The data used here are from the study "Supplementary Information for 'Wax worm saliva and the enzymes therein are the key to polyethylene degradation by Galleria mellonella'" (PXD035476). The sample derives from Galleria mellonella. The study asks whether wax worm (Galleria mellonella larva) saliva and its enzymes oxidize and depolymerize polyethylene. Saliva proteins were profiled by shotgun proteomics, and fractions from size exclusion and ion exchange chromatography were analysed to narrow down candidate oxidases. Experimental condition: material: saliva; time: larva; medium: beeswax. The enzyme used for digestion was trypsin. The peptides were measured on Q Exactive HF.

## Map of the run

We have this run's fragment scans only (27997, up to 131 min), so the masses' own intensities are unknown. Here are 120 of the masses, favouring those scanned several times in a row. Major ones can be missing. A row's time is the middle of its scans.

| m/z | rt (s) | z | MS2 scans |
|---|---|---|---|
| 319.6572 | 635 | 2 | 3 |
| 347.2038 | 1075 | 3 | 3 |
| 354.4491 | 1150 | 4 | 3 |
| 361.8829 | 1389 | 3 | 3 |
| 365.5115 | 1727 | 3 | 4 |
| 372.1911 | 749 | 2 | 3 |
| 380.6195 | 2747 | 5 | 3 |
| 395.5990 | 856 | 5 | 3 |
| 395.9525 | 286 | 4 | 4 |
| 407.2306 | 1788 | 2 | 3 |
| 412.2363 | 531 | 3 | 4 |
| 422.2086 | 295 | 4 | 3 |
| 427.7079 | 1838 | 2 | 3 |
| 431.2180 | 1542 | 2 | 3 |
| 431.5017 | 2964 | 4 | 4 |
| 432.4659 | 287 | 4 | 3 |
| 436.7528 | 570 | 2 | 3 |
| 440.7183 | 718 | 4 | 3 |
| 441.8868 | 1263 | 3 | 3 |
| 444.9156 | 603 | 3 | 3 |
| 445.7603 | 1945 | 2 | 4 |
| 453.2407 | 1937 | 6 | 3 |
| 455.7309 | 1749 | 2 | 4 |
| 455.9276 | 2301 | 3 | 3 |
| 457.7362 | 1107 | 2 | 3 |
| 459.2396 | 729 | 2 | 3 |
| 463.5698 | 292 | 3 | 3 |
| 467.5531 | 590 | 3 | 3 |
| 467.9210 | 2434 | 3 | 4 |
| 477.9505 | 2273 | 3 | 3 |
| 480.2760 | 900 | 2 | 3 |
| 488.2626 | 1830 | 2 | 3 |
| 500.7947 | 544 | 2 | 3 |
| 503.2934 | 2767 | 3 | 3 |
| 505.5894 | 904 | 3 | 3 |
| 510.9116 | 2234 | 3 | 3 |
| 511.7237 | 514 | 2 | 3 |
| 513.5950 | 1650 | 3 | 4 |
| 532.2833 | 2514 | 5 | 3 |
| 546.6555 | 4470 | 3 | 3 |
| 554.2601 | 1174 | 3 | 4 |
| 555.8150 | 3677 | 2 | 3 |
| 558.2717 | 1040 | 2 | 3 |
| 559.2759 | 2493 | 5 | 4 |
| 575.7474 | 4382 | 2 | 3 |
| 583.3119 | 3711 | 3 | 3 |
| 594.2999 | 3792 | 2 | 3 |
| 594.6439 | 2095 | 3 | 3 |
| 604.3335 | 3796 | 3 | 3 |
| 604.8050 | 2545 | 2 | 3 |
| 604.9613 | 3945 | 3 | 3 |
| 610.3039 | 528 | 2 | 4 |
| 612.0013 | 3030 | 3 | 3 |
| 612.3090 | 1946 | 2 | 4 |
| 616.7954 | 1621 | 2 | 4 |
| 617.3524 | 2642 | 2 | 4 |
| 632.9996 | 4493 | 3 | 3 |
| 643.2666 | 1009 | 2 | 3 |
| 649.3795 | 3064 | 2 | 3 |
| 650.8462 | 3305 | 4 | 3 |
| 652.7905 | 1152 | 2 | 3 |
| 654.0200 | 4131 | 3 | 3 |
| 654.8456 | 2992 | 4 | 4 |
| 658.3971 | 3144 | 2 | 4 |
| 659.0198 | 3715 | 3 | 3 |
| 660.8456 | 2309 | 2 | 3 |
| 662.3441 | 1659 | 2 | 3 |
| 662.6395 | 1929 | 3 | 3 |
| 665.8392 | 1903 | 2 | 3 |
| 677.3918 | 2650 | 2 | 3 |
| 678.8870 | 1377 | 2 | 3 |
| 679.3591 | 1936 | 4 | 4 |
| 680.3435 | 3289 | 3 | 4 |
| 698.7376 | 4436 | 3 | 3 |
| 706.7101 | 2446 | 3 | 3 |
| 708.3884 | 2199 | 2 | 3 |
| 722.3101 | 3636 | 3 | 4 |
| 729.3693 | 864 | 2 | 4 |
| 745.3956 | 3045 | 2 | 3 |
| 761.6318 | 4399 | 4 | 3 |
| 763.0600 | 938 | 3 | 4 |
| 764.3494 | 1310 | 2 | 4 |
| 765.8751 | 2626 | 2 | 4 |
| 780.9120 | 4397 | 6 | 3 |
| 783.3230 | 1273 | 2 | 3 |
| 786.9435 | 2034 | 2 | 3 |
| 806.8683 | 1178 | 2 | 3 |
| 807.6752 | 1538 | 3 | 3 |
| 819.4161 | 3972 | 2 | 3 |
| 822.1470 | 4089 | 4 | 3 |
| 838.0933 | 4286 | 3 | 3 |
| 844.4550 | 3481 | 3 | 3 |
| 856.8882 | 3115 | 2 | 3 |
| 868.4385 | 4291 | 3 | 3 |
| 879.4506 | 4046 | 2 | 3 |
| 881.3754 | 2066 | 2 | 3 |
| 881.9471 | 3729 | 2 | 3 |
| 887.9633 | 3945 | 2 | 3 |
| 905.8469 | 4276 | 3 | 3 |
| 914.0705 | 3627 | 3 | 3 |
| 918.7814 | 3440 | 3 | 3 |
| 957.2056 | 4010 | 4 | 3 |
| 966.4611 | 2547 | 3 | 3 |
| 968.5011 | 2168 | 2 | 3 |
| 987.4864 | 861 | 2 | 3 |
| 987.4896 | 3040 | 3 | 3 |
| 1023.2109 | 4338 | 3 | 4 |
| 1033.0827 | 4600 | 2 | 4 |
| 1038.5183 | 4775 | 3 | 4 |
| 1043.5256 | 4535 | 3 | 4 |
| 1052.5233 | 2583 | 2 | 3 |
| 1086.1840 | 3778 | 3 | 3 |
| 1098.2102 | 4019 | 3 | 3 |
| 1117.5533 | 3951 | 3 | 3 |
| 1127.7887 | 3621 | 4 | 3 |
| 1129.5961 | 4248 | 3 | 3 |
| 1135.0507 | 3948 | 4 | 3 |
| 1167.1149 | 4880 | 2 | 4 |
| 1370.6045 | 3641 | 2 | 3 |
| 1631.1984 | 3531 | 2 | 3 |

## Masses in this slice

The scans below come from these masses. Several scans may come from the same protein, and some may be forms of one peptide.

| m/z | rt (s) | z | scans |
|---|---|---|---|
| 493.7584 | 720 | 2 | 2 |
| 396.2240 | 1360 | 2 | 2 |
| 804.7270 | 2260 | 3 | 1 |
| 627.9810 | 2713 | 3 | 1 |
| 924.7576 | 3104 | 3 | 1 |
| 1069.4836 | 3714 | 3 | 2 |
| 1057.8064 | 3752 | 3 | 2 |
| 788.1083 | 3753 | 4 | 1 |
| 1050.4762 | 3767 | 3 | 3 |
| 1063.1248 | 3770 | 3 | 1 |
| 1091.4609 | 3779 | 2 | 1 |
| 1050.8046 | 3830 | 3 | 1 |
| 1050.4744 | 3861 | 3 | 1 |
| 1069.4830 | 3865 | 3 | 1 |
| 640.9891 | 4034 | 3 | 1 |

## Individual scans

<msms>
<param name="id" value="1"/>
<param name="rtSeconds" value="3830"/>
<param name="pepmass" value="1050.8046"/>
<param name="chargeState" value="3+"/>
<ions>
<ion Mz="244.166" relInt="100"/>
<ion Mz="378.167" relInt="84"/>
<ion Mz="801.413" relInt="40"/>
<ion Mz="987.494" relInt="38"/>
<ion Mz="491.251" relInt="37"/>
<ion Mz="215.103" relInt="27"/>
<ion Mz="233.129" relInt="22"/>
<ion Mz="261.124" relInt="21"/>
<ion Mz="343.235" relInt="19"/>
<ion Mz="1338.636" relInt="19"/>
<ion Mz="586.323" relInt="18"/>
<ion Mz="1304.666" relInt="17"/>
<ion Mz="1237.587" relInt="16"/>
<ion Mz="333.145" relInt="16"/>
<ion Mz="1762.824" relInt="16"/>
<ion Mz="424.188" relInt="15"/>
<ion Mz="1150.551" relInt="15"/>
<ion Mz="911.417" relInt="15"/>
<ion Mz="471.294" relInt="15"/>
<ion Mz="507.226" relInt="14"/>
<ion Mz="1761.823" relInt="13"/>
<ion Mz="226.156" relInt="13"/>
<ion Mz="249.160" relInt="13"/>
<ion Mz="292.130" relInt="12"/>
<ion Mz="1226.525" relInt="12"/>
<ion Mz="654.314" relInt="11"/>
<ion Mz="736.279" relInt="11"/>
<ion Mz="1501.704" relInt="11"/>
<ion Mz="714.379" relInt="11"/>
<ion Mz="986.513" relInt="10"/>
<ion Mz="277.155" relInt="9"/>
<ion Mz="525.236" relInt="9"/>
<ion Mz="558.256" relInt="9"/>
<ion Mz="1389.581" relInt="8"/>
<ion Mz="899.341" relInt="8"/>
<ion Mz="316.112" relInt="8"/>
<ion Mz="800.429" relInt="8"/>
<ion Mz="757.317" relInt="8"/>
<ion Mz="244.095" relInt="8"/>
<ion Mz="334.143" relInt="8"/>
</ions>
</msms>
Explained peaks: {"b2": 215.10, "y2-18": 226.16, "int(YP-28)": 233.13, "int(QN[Deamidated])": 244.10, "y2": 244.17, "int(YI-28)": 249.16, "int(YP)": 261.12, "int(YI)": 277.16, "int(YQ)": 292.13, "int(EGE)": 316.11, "y3": 343.24, "b3": 378.17, "int(YPY)": 424.19, "y4": 471.29, "b4": 491.25, "int(PYYT)": 525.24, "y5": 586.32, "b5": 654.31, "y6": 714.38, "y7": 801.41, "b7": 911.42, "y8": 987.49, "y9": 1150.55, "b10": 1226.53, "y10": 1237.59, "y11": 1338.64, "b11": 1389.58, "y12": 1501.70, "y14": 1761.82, "y14 isotope": 1762.82}
Candidate: DVYIYQEGEEYPYYTSYWSQN[Deamidated]QVPK
Posterior probability: 98%
Alternative assignments: n/a
Protein: Arylphorin-like (LOC113516215, A0ABM3N0F0)

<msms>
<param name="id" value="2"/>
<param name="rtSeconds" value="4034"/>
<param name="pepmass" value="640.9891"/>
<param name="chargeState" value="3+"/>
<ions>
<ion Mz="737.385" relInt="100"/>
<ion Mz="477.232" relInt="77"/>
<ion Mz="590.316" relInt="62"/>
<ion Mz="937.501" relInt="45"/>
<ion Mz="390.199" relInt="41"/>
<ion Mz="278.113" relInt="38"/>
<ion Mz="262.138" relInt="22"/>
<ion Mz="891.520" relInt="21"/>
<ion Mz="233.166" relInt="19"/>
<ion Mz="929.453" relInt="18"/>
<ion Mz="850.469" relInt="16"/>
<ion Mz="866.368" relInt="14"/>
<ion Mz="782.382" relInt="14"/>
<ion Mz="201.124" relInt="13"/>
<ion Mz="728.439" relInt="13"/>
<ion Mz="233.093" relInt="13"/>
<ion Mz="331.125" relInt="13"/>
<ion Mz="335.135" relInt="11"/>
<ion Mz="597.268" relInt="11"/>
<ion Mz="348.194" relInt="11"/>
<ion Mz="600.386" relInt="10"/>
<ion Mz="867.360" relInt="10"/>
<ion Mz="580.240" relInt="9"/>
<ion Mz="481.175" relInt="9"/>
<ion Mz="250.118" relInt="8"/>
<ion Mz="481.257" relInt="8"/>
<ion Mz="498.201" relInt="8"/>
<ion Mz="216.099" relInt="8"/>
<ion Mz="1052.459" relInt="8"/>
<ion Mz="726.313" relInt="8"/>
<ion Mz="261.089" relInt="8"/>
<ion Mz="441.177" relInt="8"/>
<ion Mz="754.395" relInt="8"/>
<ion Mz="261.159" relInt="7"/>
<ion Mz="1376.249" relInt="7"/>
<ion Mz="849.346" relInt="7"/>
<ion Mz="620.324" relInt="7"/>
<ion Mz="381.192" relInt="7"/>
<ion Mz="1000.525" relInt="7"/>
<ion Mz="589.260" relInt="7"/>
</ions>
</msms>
Explained peaks: nothing assigned
Candidate: no peptide assigned
Seems to contain ions of: YNYGVEGTVSIFLSGADK (3+), giving y2 262.14, b2 278.11, y4 390.20, b3 441.18, y5 477.23, b4 498.20, y6 590.32, b5 597.27, b6 726.31, y7 737.39, y8 850.47, y9 937.50

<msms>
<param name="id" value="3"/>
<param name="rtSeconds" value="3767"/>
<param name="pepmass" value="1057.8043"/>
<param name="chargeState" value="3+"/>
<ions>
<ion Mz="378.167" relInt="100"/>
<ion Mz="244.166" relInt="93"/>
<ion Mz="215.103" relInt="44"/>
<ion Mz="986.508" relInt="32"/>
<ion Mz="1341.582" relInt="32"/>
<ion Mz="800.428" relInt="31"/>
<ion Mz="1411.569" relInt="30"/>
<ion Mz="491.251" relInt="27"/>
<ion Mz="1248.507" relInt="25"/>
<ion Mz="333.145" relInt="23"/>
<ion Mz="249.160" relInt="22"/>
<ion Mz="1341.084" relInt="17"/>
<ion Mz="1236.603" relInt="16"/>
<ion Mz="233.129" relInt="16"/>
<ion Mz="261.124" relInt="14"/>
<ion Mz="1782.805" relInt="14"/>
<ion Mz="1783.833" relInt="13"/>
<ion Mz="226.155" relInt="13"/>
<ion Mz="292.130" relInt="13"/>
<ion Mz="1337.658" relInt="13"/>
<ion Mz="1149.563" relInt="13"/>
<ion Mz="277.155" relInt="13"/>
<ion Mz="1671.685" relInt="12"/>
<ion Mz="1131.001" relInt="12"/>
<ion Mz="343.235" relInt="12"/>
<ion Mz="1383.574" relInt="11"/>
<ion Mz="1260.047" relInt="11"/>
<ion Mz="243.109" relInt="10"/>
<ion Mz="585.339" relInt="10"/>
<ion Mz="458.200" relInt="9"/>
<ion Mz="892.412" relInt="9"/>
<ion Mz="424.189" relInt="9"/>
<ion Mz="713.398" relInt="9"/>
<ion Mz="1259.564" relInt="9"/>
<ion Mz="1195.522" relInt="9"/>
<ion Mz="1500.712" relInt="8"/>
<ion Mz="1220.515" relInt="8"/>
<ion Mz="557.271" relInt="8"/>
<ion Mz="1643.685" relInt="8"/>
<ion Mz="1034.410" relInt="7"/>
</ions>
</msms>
Compared with scan 1, this peptide measures about 21.00 Da heavier. Recurring here: that scan's b2, b3, b4, y2 and y3.
Explained peaks: {"b2": 215.10, "y2-18": 226.16, "int(YP-28)": 233.13, "int(QN)": 243.11, "y2": 244.17, "int(YI-28)": 249.16, "int(YP)": 261.12, "int(YI)": 277.16, "int(YQ)": 292.13, "y3": 343.24, "b3": 378.17, "int(YPY)": 424.19, "int(SQNQ)": 458.20, "b4": 491.25, "y5": 585.34, "y6": 713.40, "y7": 800.43, "y8": 986.51, "y18^2": 1131.00, "y9": 1149.56, "y19^2": 1195.52, "a10": 1220.52, "y10": 1236.60, "b10": 1248.51, "y11": 1337.66, "y21^2": 1341.08, "y21^2 isotope": 1341.58, "a11": 1383.57, "b11": 1411.57, "y12": 1500.71, "a13": 1643.69, "b13": 1671.69}
Candidate: DVYIYQEGEEYPYYTSYWSQNQVPK with a sodium ion in place of a proton (+21.982 Da) (unlocalised)
Posterior probability: 90%
Alternative assignments: n/a
Protein: Arylphorin-like (LOC113516215, A0ABM3N0F0)

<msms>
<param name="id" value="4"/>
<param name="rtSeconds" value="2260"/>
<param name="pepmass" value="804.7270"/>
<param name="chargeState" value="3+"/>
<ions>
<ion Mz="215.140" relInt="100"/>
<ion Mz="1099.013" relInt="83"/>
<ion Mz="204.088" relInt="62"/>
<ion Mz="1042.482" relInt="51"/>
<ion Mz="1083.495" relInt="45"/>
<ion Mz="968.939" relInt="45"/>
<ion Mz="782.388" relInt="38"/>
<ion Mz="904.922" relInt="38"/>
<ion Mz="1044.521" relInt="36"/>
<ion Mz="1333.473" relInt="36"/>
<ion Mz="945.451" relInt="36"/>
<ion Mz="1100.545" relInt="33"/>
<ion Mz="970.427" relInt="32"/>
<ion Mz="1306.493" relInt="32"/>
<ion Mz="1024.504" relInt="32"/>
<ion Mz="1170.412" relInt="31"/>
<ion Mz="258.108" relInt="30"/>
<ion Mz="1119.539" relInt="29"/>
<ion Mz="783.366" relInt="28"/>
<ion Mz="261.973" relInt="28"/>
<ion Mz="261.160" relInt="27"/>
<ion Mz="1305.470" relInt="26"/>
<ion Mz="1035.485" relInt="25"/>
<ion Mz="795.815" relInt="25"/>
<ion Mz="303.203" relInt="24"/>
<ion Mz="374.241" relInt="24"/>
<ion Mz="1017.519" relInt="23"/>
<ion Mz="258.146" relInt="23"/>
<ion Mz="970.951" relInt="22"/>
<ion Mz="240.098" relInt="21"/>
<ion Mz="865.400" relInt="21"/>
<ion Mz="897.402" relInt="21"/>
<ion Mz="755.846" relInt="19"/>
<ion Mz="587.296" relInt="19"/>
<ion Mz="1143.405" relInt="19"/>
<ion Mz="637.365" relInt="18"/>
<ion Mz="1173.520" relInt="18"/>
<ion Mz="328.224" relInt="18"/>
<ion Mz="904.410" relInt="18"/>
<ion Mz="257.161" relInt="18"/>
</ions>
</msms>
Explained peaks: nothing assigned
Candidate: unidentified

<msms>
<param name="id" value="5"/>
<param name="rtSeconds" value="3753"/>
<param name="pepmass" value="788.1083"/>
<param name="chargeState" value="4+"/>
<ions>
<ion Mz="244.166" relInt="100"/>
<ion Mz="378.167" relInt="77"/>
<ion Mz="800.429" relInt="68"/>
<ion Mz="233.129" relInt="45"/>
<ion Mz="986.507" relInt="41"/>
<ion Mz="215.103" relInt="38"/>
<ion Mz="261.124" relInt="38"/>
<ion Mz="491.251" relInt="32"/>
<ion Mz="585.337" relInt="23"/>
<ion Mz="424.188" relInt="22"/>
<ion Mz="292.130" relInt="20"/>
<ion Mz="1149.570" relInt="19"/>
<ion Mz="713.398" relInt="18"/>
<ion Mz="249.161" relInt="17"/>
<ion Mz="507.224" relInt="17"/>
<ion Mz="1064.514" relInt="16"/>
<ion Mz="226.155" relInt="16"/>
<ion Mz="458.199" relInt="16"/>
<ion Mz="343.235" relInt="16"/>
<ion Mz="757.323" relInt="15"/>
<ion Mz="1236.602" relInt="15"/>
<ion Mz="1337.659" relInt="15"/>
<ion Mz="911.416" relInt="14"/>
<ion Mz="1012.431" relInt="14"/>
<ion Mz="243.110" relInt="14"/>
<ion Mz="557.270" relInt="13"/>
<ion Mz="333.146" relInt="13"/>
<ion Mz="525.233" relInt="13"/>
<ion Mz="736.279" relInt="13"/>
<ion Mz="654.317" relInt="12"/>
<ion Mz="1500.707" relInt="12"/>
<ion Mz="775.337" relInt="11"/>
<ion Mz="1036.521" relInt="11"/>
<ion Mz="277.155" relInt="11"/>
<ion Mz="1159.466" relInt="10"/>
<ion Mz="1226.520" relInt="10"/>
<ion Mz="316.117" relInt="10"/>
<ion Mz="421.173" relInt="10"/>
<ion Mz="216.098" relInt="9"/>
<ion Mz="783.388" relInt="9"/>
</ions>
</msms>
Compared with scan 1, the neutral mass is about 0.99 Da lighter. The peaks in common include that scan's b2, b3, b4, b5, b7, b10, y2 and y3. Shifted by that mass: scan 1's y5 to 585.34, y6 to 713.40, y7 to 800.43, y8 to 986.51, y9 to 1149.57.
Explained peaks: {"b2": 215.10, "int(SQ)": 216.10, "y2-18": 226.16, "int(YP-28)": 233.13, "int(QN)": 243.11, "y2": 244.17, "int(YI-28)": 249.16, "int(YP)": 261.12, "int(YI)": 277.16, "int(YQ)": 292.13, "int(EGE)": 316.12, "y3": 343.24, "b3": 378.17, "int(YQE)": 421.17, "int(YPY)": 424.19, "int(SQNQ)": 458.20, "b4": 491.25, "int(PYYT)": 525.23, "y5": 585.34, "b5": 654.32, "y6": 713.40, "y7": 800.43, "b7": 911.42, "y8": 986.51, "y9": 1149.57, "b10": 1226.52, "y10": 1236.60, "y11": 1337.66, "y12": 1500.71}
Candidate: DVYIYQEGEEYPYYTSYWSQNQVPK
Posterior probability: 99%
Alternative assignments: n/a
Protein: Arylphorin-like (LOC113516215, A0ABM3N0F0)

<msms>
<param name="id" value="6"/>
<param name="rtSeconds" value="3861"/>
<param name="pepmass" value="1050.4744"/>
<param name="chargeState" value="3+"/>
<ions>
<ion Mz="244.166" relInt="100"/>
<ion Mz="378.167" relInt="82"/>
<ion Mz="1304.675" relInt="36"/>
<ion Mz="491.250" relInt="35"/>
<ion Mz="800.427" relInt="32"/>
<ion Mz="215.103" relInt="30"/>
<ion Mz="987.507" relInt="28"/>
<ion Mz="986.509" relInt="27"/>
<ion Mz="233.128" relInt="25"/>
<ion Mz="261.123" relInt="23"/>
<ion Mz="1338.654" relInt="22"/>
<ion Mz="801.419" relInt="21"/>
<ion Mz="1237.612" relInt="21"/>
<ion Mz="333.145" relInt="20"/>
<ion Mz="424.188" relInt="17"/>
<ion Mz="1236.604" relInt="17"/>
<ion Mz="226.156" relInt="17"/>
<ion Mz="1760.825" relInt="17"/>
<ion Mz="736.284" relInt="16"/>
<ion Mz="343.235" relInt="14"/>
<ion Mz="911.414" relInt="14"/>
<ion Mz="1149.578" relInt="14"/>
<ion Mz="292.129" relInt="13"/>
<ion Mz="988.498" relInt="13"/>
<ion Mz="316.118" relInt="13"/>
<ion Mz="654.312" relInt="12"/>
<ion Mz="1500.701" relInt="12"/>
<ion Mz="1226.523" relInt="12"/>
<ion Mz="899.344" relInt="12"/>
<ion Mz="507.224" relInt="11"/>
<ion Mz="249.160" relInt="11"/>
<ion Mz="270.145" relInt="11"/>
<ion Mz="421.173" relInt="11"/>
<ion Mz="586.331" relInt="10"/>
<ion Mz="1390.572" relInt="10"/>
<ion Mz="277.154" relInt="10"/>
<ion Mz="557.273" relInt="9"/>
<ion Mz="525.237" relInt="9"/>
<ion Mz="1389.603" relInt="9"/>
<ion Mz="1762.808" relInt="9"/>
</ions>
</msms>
Same neutral mass as scan 5, at another charge, but 2 min later. Recurring here: that scan's b10, y2, y3, y7, y8, y9, y10 and y12.
Explained peaks: {"b2": 215.10, "y2-18": 226.16, "int(YP-28)": 233.13, "y2": 244.17, "int(YI-28)": 249.16, "int(YP)": 261.12, "int(YI)": 277.15, "int(YQ)": 292.13, "y3": 343.24, "b3": 378.17, "int(YQE)": 421.17, "int(YPY)": 424.19, "b4": 491.25, "int(PYYT)": 525.24, "b5": 654.31, "y7": 800.43, "b7": 911.41, "y8": 986.51, "y8 isotope": 987.51, "y9": 1149.58, "b10": 1226.52, "y10": 1236.60, "y10 isotope": 1237.61, "y12": 1500.70, "y14": 1760.83}
Candidate: DVYIYQEGEEYPYYTSYWSQNQVPK
Posterior probability: 99%
Alternative assignments: n/a
Protein: Arylphorin-like (LOC113516215, A0ABM3N0F0)

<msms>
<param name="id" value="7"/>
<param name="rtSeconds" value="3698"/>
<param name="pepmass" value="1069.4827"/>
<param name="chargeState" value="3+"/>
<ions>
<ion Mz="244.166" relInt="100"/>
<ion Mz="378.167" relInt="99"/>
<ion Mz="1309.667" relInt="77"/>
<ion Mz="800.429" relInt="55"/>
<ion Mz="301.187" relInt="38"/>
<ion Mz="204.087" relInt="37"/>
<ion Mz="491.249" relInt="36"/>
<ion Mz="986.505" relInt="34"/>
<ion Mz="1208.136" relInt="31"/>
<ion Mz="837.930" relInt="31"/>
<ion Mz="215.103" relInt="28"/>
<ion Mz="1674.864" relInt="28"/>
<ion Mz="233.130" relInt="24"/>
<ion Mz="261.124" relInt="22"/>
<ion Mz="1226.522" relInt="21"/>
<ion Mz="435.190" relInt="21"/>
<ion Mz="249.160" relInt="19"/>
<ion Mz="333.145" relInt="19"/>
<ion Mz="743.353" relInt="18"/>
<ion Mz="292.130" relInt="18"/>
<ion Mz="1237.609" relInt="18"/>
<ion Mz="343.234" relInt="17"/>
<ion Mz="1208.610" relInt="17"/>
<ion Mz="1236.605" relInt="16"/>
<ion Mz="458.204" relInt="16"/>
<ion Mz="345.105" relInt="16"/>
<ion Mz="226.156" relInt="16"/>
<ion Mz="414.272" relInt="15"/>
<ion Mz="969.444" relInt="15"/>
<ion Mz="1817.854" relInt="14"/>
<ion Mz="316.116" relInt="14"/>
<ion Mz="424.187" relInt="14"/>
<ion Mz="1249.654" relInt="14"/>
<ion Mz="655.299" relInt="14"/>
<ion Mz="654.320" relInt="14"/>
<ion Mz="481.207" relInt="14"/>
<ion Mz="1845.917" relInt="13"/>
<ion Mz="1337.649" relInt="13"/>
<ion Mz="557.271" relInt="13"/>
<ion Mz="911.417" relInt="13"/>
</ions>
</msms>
Explained peaks: nothing assigned
Candidate: unidentified

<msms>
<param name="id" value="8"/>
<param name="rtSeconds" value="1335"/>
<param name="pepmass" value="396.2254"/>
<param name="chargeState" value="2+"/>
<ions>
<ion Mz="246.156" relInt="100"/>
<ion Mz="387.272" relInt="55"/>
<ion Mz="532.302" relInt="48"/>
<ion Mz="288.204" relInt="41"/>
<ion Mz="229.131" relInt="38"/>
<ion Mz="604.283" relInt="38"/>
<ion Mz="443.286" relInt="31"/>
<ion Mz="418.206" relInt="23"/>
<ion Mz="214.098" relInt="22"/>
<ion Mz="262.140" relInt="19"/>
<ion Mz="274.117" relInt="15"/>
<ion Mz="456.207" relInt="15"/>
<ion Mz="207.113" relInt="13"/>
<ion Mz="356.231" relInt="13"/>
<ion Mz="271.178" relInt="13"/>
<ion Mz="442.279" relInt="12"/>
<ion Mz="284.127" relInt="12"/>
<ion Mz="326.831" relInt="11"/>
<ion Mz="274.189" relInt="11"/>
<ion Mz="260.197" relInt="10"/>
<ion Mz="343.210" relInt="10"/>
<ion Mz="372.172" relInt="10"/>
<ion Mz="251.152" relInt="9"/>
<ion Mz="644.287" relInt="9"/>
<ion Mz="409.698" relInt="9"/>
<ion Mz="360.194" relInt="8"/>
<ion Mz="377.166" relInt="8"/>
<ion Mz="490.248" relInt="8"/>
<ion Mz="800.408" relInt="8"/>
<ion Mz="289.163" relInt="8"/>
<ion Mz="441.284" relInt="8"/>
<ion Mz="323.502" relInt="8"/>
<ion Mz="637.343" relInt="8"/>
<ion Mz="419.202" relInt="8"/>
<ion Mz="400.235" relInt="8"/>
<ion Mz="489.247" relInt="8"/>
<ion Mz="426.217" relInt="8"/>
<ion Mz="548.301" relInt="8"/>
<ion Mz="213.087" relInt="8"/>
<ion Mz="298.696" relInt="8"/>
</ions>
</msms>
Explained peaks: nothing assigned
Candidate: not identified

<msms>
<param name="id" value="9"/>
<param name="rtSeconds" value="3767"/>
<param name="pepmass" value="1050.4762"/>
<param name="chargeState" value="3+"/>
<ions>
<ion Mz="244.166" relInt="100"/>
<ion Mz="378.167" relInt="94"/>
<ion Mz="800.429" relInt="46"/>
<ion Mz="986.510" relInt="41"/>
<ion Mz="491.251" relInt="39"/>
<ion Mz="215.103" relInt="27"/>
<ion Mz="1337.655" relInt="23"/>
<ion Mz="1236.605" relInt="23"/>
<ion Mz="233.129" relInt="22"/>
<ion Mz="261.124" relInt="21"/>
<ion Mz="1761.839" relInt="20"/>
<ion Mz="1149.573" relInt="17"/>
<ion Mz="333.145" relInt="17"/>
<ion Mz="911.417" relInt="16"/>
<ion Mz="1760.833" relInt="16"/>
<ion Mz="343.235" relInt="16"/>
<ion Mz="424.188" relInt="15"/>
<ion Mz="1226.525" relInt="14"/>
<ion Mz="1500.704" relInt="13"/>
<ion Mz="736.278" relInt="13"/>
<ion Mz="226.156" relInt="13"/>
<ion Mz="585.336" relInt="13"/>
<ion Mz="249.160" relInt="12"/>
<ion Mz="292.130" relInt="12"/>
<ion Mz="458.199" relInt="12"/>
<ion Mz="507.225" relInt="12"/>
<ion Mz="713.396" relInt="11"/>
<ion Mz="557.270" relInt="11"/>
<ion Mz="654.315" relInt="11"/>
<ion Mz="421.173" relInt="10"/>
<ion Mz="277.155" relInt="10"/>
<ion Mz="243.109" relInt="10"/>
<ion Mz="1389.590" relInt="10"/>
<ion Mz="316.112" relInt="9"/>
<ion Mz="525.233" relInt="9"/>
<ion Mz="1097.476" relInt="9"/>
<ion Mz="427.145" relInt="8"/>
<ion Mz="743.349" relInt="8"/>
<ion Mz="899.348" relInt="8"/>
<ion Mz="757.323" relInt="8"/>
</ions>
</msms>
Same neutral mass as scan 5, in a different charge state and at about the same time. The peaks in common include that scan's y5, y6, y7, y8, y9, y10, y11 and y12.
Explained peaks: {"b2": 215.10, "y2-18": 226.16, "int(YP-28)": 233.13, "int(QN)": 243.11, "y2": 244.17, "int(YI-28)": 249.16, "int(YP)": 261.12, "int(YI)": 277.16, "int(YQ)": 292.13, "int(EGE)": 316.11, "y3": 343.24, "b3": 378.17, "int(YQE)": 421.17, "int(YPY)": 424.19, "int(SQNQ)": 458.20, "b4": 491.25, "int(PYYT)": 525.23, "y5": 585.34, "b5": 654.32, "y6": 713.40, "y7": 800.43, "b7": 911.42, "y8": 986.51, "b9": 1097.48, "y9": 1149.57, "b10": 1226.53, "y10": 1236.61, "y11": 1337.66, "b11": 1389.59, "y12": 1500.70, "y14": 1760.83, "y14 isotope": 1761.84}
Candidate: DVYIYQEGEEYPYYTSYWSQNQVPK
Posterior probability: 99%
Alternative assignments: n/a
Protein: Arylphorin-like (LOC113516215, A0ABM3N0F0)

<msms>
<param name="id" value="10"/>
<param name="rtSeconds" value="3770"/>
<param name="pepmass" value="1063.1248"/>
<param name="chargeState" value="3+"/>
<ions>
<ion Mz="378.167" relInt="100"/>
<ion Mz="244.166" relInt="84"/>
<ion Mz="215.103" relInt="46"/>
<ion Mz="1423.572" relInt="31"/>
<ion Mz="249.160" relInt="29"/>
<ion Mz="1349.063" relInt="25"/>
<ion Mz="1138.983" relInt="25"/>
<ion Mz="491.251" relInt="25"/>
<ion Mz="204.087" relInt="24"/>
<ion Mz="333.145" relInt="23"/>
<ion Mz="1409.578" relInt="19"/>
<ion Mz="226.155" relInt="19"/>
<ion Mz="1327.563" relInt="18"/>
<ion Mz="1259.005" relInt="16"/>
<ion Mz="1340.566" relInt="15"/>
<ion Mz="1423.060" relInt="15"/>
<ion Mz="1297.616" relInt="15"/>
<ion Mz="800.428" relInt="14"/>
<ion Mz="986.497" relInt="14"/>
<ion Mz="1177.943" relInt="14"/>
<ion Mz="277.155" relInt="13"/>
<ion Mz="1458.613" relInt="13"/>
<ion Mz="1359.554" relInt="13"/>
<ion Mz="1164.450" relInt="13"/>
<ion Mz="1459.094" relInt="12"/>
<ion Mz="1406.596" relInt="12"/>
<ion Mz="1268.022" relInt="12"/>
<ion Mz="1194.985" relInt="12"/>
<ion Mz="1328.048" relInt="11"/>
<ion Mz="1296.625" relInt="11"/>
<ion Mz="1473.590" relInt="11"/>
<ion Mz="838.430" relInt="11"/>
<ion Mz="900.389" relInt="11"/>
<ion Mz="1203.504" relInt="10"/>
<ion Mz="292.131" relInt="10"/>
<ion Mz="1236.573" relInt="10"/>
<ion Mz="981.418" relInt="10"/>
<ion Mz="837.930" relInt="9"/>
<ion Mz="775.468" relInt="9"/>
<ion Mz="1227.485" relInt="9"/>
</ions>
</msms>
Explained peaks: {"b2": 215.10, "y2-18": 226.16, "y2": 244.17, "int(YI-28)": 249.16, "int(YI)": 277.16, "int(YQ)": 292.13, "b3": 378.17, "b4": 491.25, "y7": 800.43, "y18^2": 1138.98, "y19-17^2": 1194.99, "y19^2": 1203.50, "y21^2": 1349.06}
Candidate: DVYIYQEGEEYPYYTSYWSQNQVPK plus a calcium ion in place of two protons (+37.947 Da), site not determined
Posterior probability: 40%
Alternative assignments: none of these, 60%
Protein: Arylphorin-like (LOC113516215, A0ABM3N0F0), if the peptide is right

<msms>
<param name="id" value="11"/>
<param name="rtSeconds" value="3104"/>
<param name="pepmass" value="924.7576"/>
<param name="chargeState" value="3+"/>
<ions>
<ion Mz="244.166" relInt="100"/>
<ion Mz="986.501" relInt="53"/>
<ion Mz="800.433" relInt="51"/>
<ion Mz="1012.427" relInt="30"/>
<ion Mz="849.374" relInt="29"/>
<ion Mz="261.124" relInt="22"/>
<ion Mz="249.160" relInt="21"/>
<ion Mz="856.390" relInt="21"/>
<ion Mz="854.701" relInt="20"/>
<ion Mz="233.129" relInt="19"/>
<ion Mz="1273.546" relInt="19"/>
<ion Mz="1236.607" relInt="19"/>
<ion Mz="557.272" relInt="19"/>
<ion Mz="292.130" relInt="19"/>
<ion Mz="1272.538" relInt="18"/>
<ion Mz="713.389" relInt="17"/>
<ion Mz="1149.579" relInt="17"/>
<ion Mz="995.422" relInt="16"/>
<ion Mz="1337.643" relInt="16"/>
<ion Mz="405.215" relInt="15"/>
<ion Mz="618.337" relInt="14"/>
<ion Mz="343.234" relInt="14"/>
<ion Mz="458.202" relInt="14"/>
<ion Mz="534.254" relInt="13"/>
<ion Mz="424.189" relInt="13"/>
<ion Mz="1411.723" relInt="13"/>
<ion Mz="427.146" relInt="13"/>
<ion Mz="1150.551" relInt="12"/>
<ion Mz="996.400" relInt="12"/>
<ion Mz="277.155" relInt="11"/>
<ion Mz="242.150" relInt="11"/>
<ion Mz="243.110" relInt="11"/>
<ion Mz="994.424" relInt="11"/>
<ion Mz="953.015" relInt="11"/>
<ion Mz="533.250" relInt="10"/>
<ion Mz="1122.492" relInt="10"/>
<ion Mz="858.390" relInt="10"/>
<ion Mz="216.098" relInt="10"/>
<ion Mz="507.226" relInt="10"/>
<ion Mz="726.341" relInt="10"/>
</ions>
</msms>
Relative to scan 6, this peptide measures about 377.15 Da lighter. Shared peaks include that scan's y2, y3, y7, y8, y9 and y10. Moved by the same mass: that scan's b5 to 277.16 (b2 here), b7 to 534.25 (b4 here), b10 to 849.37 (b7 here).
Explained peaks: {"int(SQ)": 216.10, "int(YP-28)": 233.13, "int(QN)": 243.11, "y2": 244.17, "a2": 249.16, "int(YP)": 261.12, "b2": 277.16, "int(YQ)": 292.13, "y3": 343.23, "b3": 405.22, "int(YPY)": 424.19, "int(SQNQ)": 458.20, "b4": 534.25, "y6": 713.39, "y7": 800.43, "b7": 849.37, "y8": 986.50, "b8-18": 994.42, "b8": 1012.43, "y9": 1149.58, "y10": 1236.61, "b10": 1272.54, "b10 isotope": 1273.55, "y11": 1337.64}
Candidate: IYQEGEEYPYYTSYWSQNQVPK
Posterior probability: 99%
Alternative assignments: n/a
Protein: Arylphorin-like (LOC113516215, A0ABM3N0F0)

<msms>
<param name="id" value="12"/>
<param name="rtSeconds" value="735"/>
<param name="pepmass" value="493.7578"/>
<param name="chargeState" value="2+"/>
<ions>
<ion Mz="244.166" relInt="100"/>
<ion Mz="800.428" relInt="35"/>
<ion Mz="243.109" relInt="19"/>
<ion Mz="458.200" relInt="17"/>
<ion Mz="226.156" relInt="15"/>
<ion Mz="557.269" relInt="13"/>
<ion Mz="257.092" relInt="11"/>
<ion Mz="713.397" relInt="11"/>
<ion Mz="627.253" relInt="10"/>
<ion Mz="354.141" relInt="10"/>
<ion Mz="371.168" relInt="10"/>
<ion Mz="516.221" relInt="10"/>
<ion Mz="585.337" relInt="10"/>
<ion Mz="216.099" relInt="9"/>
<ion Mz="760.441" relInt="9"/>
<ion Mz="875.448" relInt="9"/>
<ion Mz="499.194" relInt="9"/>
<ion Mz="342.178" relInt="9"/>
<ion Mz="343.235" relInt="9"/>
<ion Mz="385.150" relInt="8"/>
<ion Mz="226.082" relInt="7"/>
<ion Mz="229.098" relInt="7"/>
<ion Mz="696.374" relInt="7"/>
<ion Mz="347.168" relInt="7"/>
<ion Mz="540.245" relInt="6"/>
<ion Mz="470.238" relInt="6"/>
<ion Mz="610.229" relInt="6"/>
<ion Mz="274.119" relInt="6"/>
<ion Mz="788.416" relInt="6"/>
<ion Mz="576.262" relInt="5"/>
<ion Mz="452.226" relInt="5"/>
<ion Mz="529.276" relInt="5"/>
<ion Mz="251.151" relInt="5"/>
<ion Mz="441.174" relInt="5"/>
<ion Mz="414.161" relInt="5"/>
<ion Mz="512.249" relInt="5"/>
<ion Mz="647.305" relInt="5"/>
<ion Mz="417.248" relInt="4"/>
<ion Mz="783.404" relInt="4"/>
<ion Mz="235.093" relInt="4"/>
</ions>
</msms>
Compared with scan 11, the neutral mass is about 1785.75 Da lighter. Shared peaks include that scan's y2, y3, y6 and y7.
Explained peaks: {"int(SQ)": 216.10, "y2-18": 226.16, "int(QN)": 243.11, "y2": 244.17, "b2": 274.12, "int(NQV)": 342.18, "y3": 343.24, "int(QNQ)": 371.17, "b3-17": 385.15, "int(SQNQ)": 458.20, "int(QNQV)": 470.24, "b4-17": 499.19, "b4": 516.22, "y5": 585.34, "b5-17": 627.25, "y6-17": 696.37, "y6": 713.40, "y7-17": 783.40, "y7": 800.43}
Candidate: WSQNQVPK
Posterior probability: 99%
Alternative assignments: n/a
Protein: Arylphorin-like (LOC113516215, A0ABM3N0F0)

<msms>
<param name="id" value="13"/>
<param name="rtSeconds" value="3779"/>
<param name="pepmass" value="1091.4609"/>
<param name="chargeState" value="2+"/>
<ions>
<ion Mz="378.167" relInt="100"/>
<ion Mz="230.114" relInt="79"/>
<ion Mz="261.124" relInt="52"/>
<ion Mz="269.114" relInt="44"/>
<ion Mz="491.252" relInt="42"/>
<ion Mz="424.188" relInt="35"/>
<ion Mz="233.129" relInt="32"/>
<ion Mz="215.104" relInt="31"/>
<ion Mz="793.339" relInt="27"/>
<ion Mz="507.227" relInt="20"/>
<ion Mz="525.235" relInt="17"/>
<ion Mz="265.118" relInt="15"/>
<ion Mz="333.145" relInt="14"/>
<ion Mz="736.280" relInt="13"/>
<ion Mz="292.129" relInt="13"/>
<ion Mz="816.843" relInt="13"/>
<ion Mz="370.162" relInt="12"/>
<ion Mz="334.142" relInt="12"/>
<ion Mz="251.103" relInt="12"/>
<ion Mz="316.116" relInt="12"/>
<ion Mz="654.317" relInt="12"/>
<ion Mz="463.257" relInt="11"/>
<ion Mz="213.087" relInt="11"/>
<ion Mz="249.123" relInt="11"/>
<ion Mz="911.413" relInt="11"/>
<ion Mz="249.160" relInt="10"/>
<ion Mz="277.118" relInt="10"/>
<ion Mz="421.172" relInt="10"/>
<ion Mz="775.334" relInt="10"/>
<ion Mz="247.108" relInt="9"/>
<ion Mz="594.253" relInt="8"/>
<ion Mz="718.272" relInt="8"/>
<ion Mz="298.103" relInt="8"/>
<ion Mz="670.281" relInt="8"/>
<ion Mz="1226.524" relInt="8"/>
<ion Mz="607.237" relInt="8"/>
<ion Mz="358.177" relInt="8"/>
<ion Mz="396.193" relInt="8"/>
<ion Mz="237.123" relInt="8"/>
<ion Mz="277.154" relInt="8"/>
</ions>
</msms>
Compared with scan 6, the neutral mass is about 967.49 Da lighter. Shared peaks include that scan's b2, b3, b4, b5, b7 and b10. Moved by the same mass: scan 6's y10 to 269.11 (y2 here), y14 to 793.34 (y6 here).
Explained peaks: {"b2": 215.10, "y2-18": 251.10, "y2": 269.11, "int(EGE-18)": 298.10, "int(EGE)": 316.12, "y3": 370.16, "b3": 378.17, "int(YQE)": 421.17, "int(YPY)": 424.19, "a4": 463.26, "b4": 491.25, "int(PYYT)": 525.24, "b5": 654.32, "y6-18": 775.33, "y6": 793.34, "b7": 911.41, "b10": 1226.52}
Candidate: DVYIYQEGEEYPYYTSY
Posterior probability: 99%
Alternative assignments: n/a
Protein: Arylphorin-like (LOC113516215, A0ABM3N0F0)

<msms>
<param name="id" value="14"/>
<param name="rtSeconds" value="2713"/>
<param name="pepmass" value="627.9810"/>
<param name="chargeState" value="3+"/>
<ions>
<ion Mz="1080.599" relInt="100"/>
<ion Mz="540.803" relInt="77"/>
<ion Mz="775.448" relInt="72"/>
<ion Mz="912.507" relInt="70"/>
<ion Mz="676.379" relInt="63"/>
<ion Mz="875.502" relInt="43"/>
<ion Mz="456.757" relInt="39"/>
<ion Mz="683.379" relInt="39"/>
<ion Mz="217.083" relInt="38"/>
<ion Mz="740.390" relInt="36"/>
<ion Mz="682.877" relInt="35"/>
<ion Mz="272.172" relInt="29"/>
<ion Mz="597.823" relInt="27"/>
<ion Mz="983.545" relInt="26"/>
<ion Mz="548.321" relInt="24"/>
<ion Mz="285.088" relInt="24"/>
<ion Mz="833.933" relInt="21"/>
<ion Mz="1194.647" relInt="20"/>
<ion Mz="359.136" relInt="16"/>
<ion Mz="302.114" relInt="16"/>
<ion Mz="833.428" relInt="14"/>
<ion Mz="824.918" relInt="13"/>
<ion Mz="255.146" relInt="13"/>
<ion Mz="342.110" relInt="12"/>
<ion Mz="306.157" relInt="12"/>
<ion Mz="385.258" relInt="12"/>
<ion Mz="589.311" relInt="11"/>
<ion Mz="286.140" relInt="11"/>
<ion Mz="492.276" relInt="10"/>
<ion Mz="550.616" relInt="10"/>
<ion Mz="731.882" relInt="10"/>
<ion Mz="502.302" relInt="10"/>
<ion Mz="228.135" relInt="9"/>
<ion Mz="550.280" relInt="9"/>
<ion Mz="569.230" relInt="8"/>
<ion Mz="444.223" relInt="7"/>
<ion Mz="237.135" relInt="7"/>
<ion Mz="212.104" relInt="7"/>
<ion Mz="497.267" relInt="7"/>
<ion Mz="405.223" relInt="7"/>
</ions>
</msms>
Explained peaks: {"int(NP)": 212.10, "b2": 217.08, "int(LN)": 228.14, "int(HV)": 237.14, "y2-17": 255.15, "y2": 272.17, "int(DGL)": 286.14, "int(WD)": 302.11, "int(PAH)": 306.16, "int(WDG)": 359.14, "y3": 385.26, "int(PAHV)": 405.22, "y7^2": 456.76, "y8^2": 492.28, "y9^2": 540.80, "y4": 548.32, "y10-17^2": 589.31, "y10^2": 597.82, "y5": 676.38, "y12^2": 682.88, "y12^2 isotope": 683.38, "y13-17^2": 731.88, "y13^2": 740.39, "y6": 775.45, "y14-17^2": 824.92, "y14^2": 833.43, "y14^2 isotope": 833.93, "y7": 912.51, "y8": 983.55, "y9": 1080.60, "y10": 1194.65}
Candidate: SEWDGLNPAHVQYLPR
Posterior probability: 99%
Alternative assignments: n/a
Protein: Peptidoglycan-recognition protein (LOC113515510, A0ABM3MXF7)

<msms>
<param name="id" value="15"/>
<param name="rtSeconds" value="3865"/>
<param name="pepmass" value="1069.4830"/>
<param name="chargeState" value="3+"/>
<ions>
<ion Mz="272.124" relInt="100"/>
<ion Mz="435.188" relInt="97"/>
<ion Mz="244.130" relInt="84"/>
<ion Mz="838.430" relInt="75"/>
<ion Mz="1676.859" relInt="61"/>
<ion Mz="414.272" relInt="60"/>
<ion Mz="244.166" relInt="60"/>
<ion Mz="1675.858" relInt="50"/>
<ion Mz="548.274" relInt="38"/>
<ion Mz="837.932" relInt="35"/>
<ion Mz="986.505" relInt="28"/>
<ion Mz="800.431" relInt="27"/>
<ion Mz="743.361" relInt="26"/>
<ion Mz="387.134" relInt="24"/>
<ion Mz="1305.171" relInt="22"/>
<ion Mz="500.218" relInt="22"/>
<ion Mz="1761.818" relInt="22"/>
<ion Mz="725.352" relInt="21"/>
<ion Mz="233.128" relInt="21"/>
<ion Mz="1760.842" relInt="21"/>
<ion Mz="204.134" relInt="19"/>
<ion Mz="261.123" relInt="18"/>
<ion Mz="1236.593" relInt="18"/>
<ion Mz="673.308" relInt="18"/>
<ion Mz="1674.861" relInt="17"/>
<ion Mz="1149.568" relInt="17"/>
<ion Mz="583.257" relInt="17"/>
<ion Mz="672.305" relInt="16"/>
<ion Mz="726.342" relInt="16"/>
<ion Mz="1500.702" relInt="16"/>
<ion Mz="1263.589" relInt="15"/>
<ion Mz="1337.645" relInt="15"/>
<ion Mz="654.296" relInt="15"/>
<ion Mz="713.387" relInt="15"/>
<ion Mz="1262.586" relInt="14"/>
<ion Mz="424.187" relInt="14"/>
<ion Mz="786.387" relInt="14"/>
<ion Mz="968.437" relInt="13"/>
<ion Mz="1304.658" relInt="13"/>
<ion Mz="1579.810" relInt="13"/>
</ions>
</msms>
Against scan 9, the neutral mass is about 57.02 Da heavier. Shared peaks include that scan's y6, y7, y8, y9, y10, y11, y12 and y14. Shifted by that mass: that scan's b2 to 272.12, b3 to 435.19, b4 to 548.27, b7 to 968.44.
Explained peaks: {"int(YP-28)": 233.13, "a2": 244.13, "y2": 244.17, "int(YP)": 261.12, "b2": 272.12, "int(YPY)": 424.19, "b3": 435.19, "b4": 548.27, "y6": 713.39, "y7": 800.43, "b7": 968.44, "y8": 986.51, "y9": 1149.57, "y10": 1236.59, "y11": 1337.65, "y12": 1500.70, "y14": 1760.84}
Candidate: [Carbamidomethyl]-DVYIYQEGEEYPYYTSYWSQNQVPK
Posterior probability: 60%
Alternative assignments: D[Carbamidomethyl]VYIYQEGEEYPYYTSYWSQNQVPK, 15%; none of these, 25%
Positional isomers that this scan does not fully resolve.
Protein: Arylphorin-like (LOC113516215, A0ABM3N0F0), if the peptide is right

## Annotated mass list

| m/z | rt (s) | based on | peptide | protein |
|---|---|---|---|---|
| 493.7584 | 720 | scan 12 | WSQNQVPK | Arylphorin-like (A0ABM3N0F0) |
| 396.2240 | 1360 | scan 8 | no label | - |
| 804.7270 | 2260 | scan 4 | no label | - |
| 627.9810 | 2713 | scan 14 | SEWDGLNPAHVQYLPR | Peptidoglycan-recognition protein (A0ABM3MXF7) |
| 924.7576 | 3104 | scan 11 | IYQEGEEYPYYTSYWSQNQVPK | Arylphorin-like (A0ABM3N0F0) |
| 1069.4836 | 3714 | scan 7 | no label | - |
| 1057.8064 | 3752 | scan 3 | DVYIYQEGEEYPYYTSYWSQNQVPK with a sodium ion in place of a proton (+21.982 Da) (unlocalised) | Arylphorin-like (A0ABM3N0F0) |
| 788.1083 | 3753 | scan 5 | DVYIYQEGEEYPYYTSYWSQNQVPK | Arylphorin-like (A0ABM3N0F0) |
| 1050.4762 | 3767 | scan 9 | DVYIYQEGEEYPYYTSYWSQNQVPK | Arylphorin-like (A0ABM3N0F0) |
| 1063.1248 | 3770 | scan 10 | DVYIYQEGEEYPYYTSYWSQNQVPK with a calcium ion in place of two protons (+37.947 Da); the site is not settled (only a guess) | Arylphorin-like (A0ABM3N0F0), if the peptide is right |
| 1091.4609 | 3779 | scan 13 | DVYIYQEGEEYPYYTSY | Arylphorin-like (A0ABM3N0F0) |
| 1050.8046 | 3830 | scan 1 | DVYIYQEGEEYPYYTSYWSQN[Deamidated]QVPK | Arylphorin-like (A0ABM3N0F0) |
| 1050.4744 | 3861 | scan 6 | DVYIYQEGEEYPYYTSYWSQNQVPK | Arylphorin-like (A0ABM3N0F0) |
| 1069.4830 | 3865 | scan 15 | [Carbamidomethyl]-DVYIYQEGEEYPYYTSYWSQNQVPK (uncertain) | Arylphorin-like (A0ABM3N0F0), if the peptide is right |
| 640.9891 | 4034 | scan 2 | no label | - |

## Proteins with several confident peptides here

- Scans 1, 3, 5, 6, 9, 11, 12 and 13: 4 peptides of Arylphorin-like (LOC113516215, A0ABM3N0F0). These scans cover residues 675-699 of its 700 residues. Scans 10 and 15 may belong here too.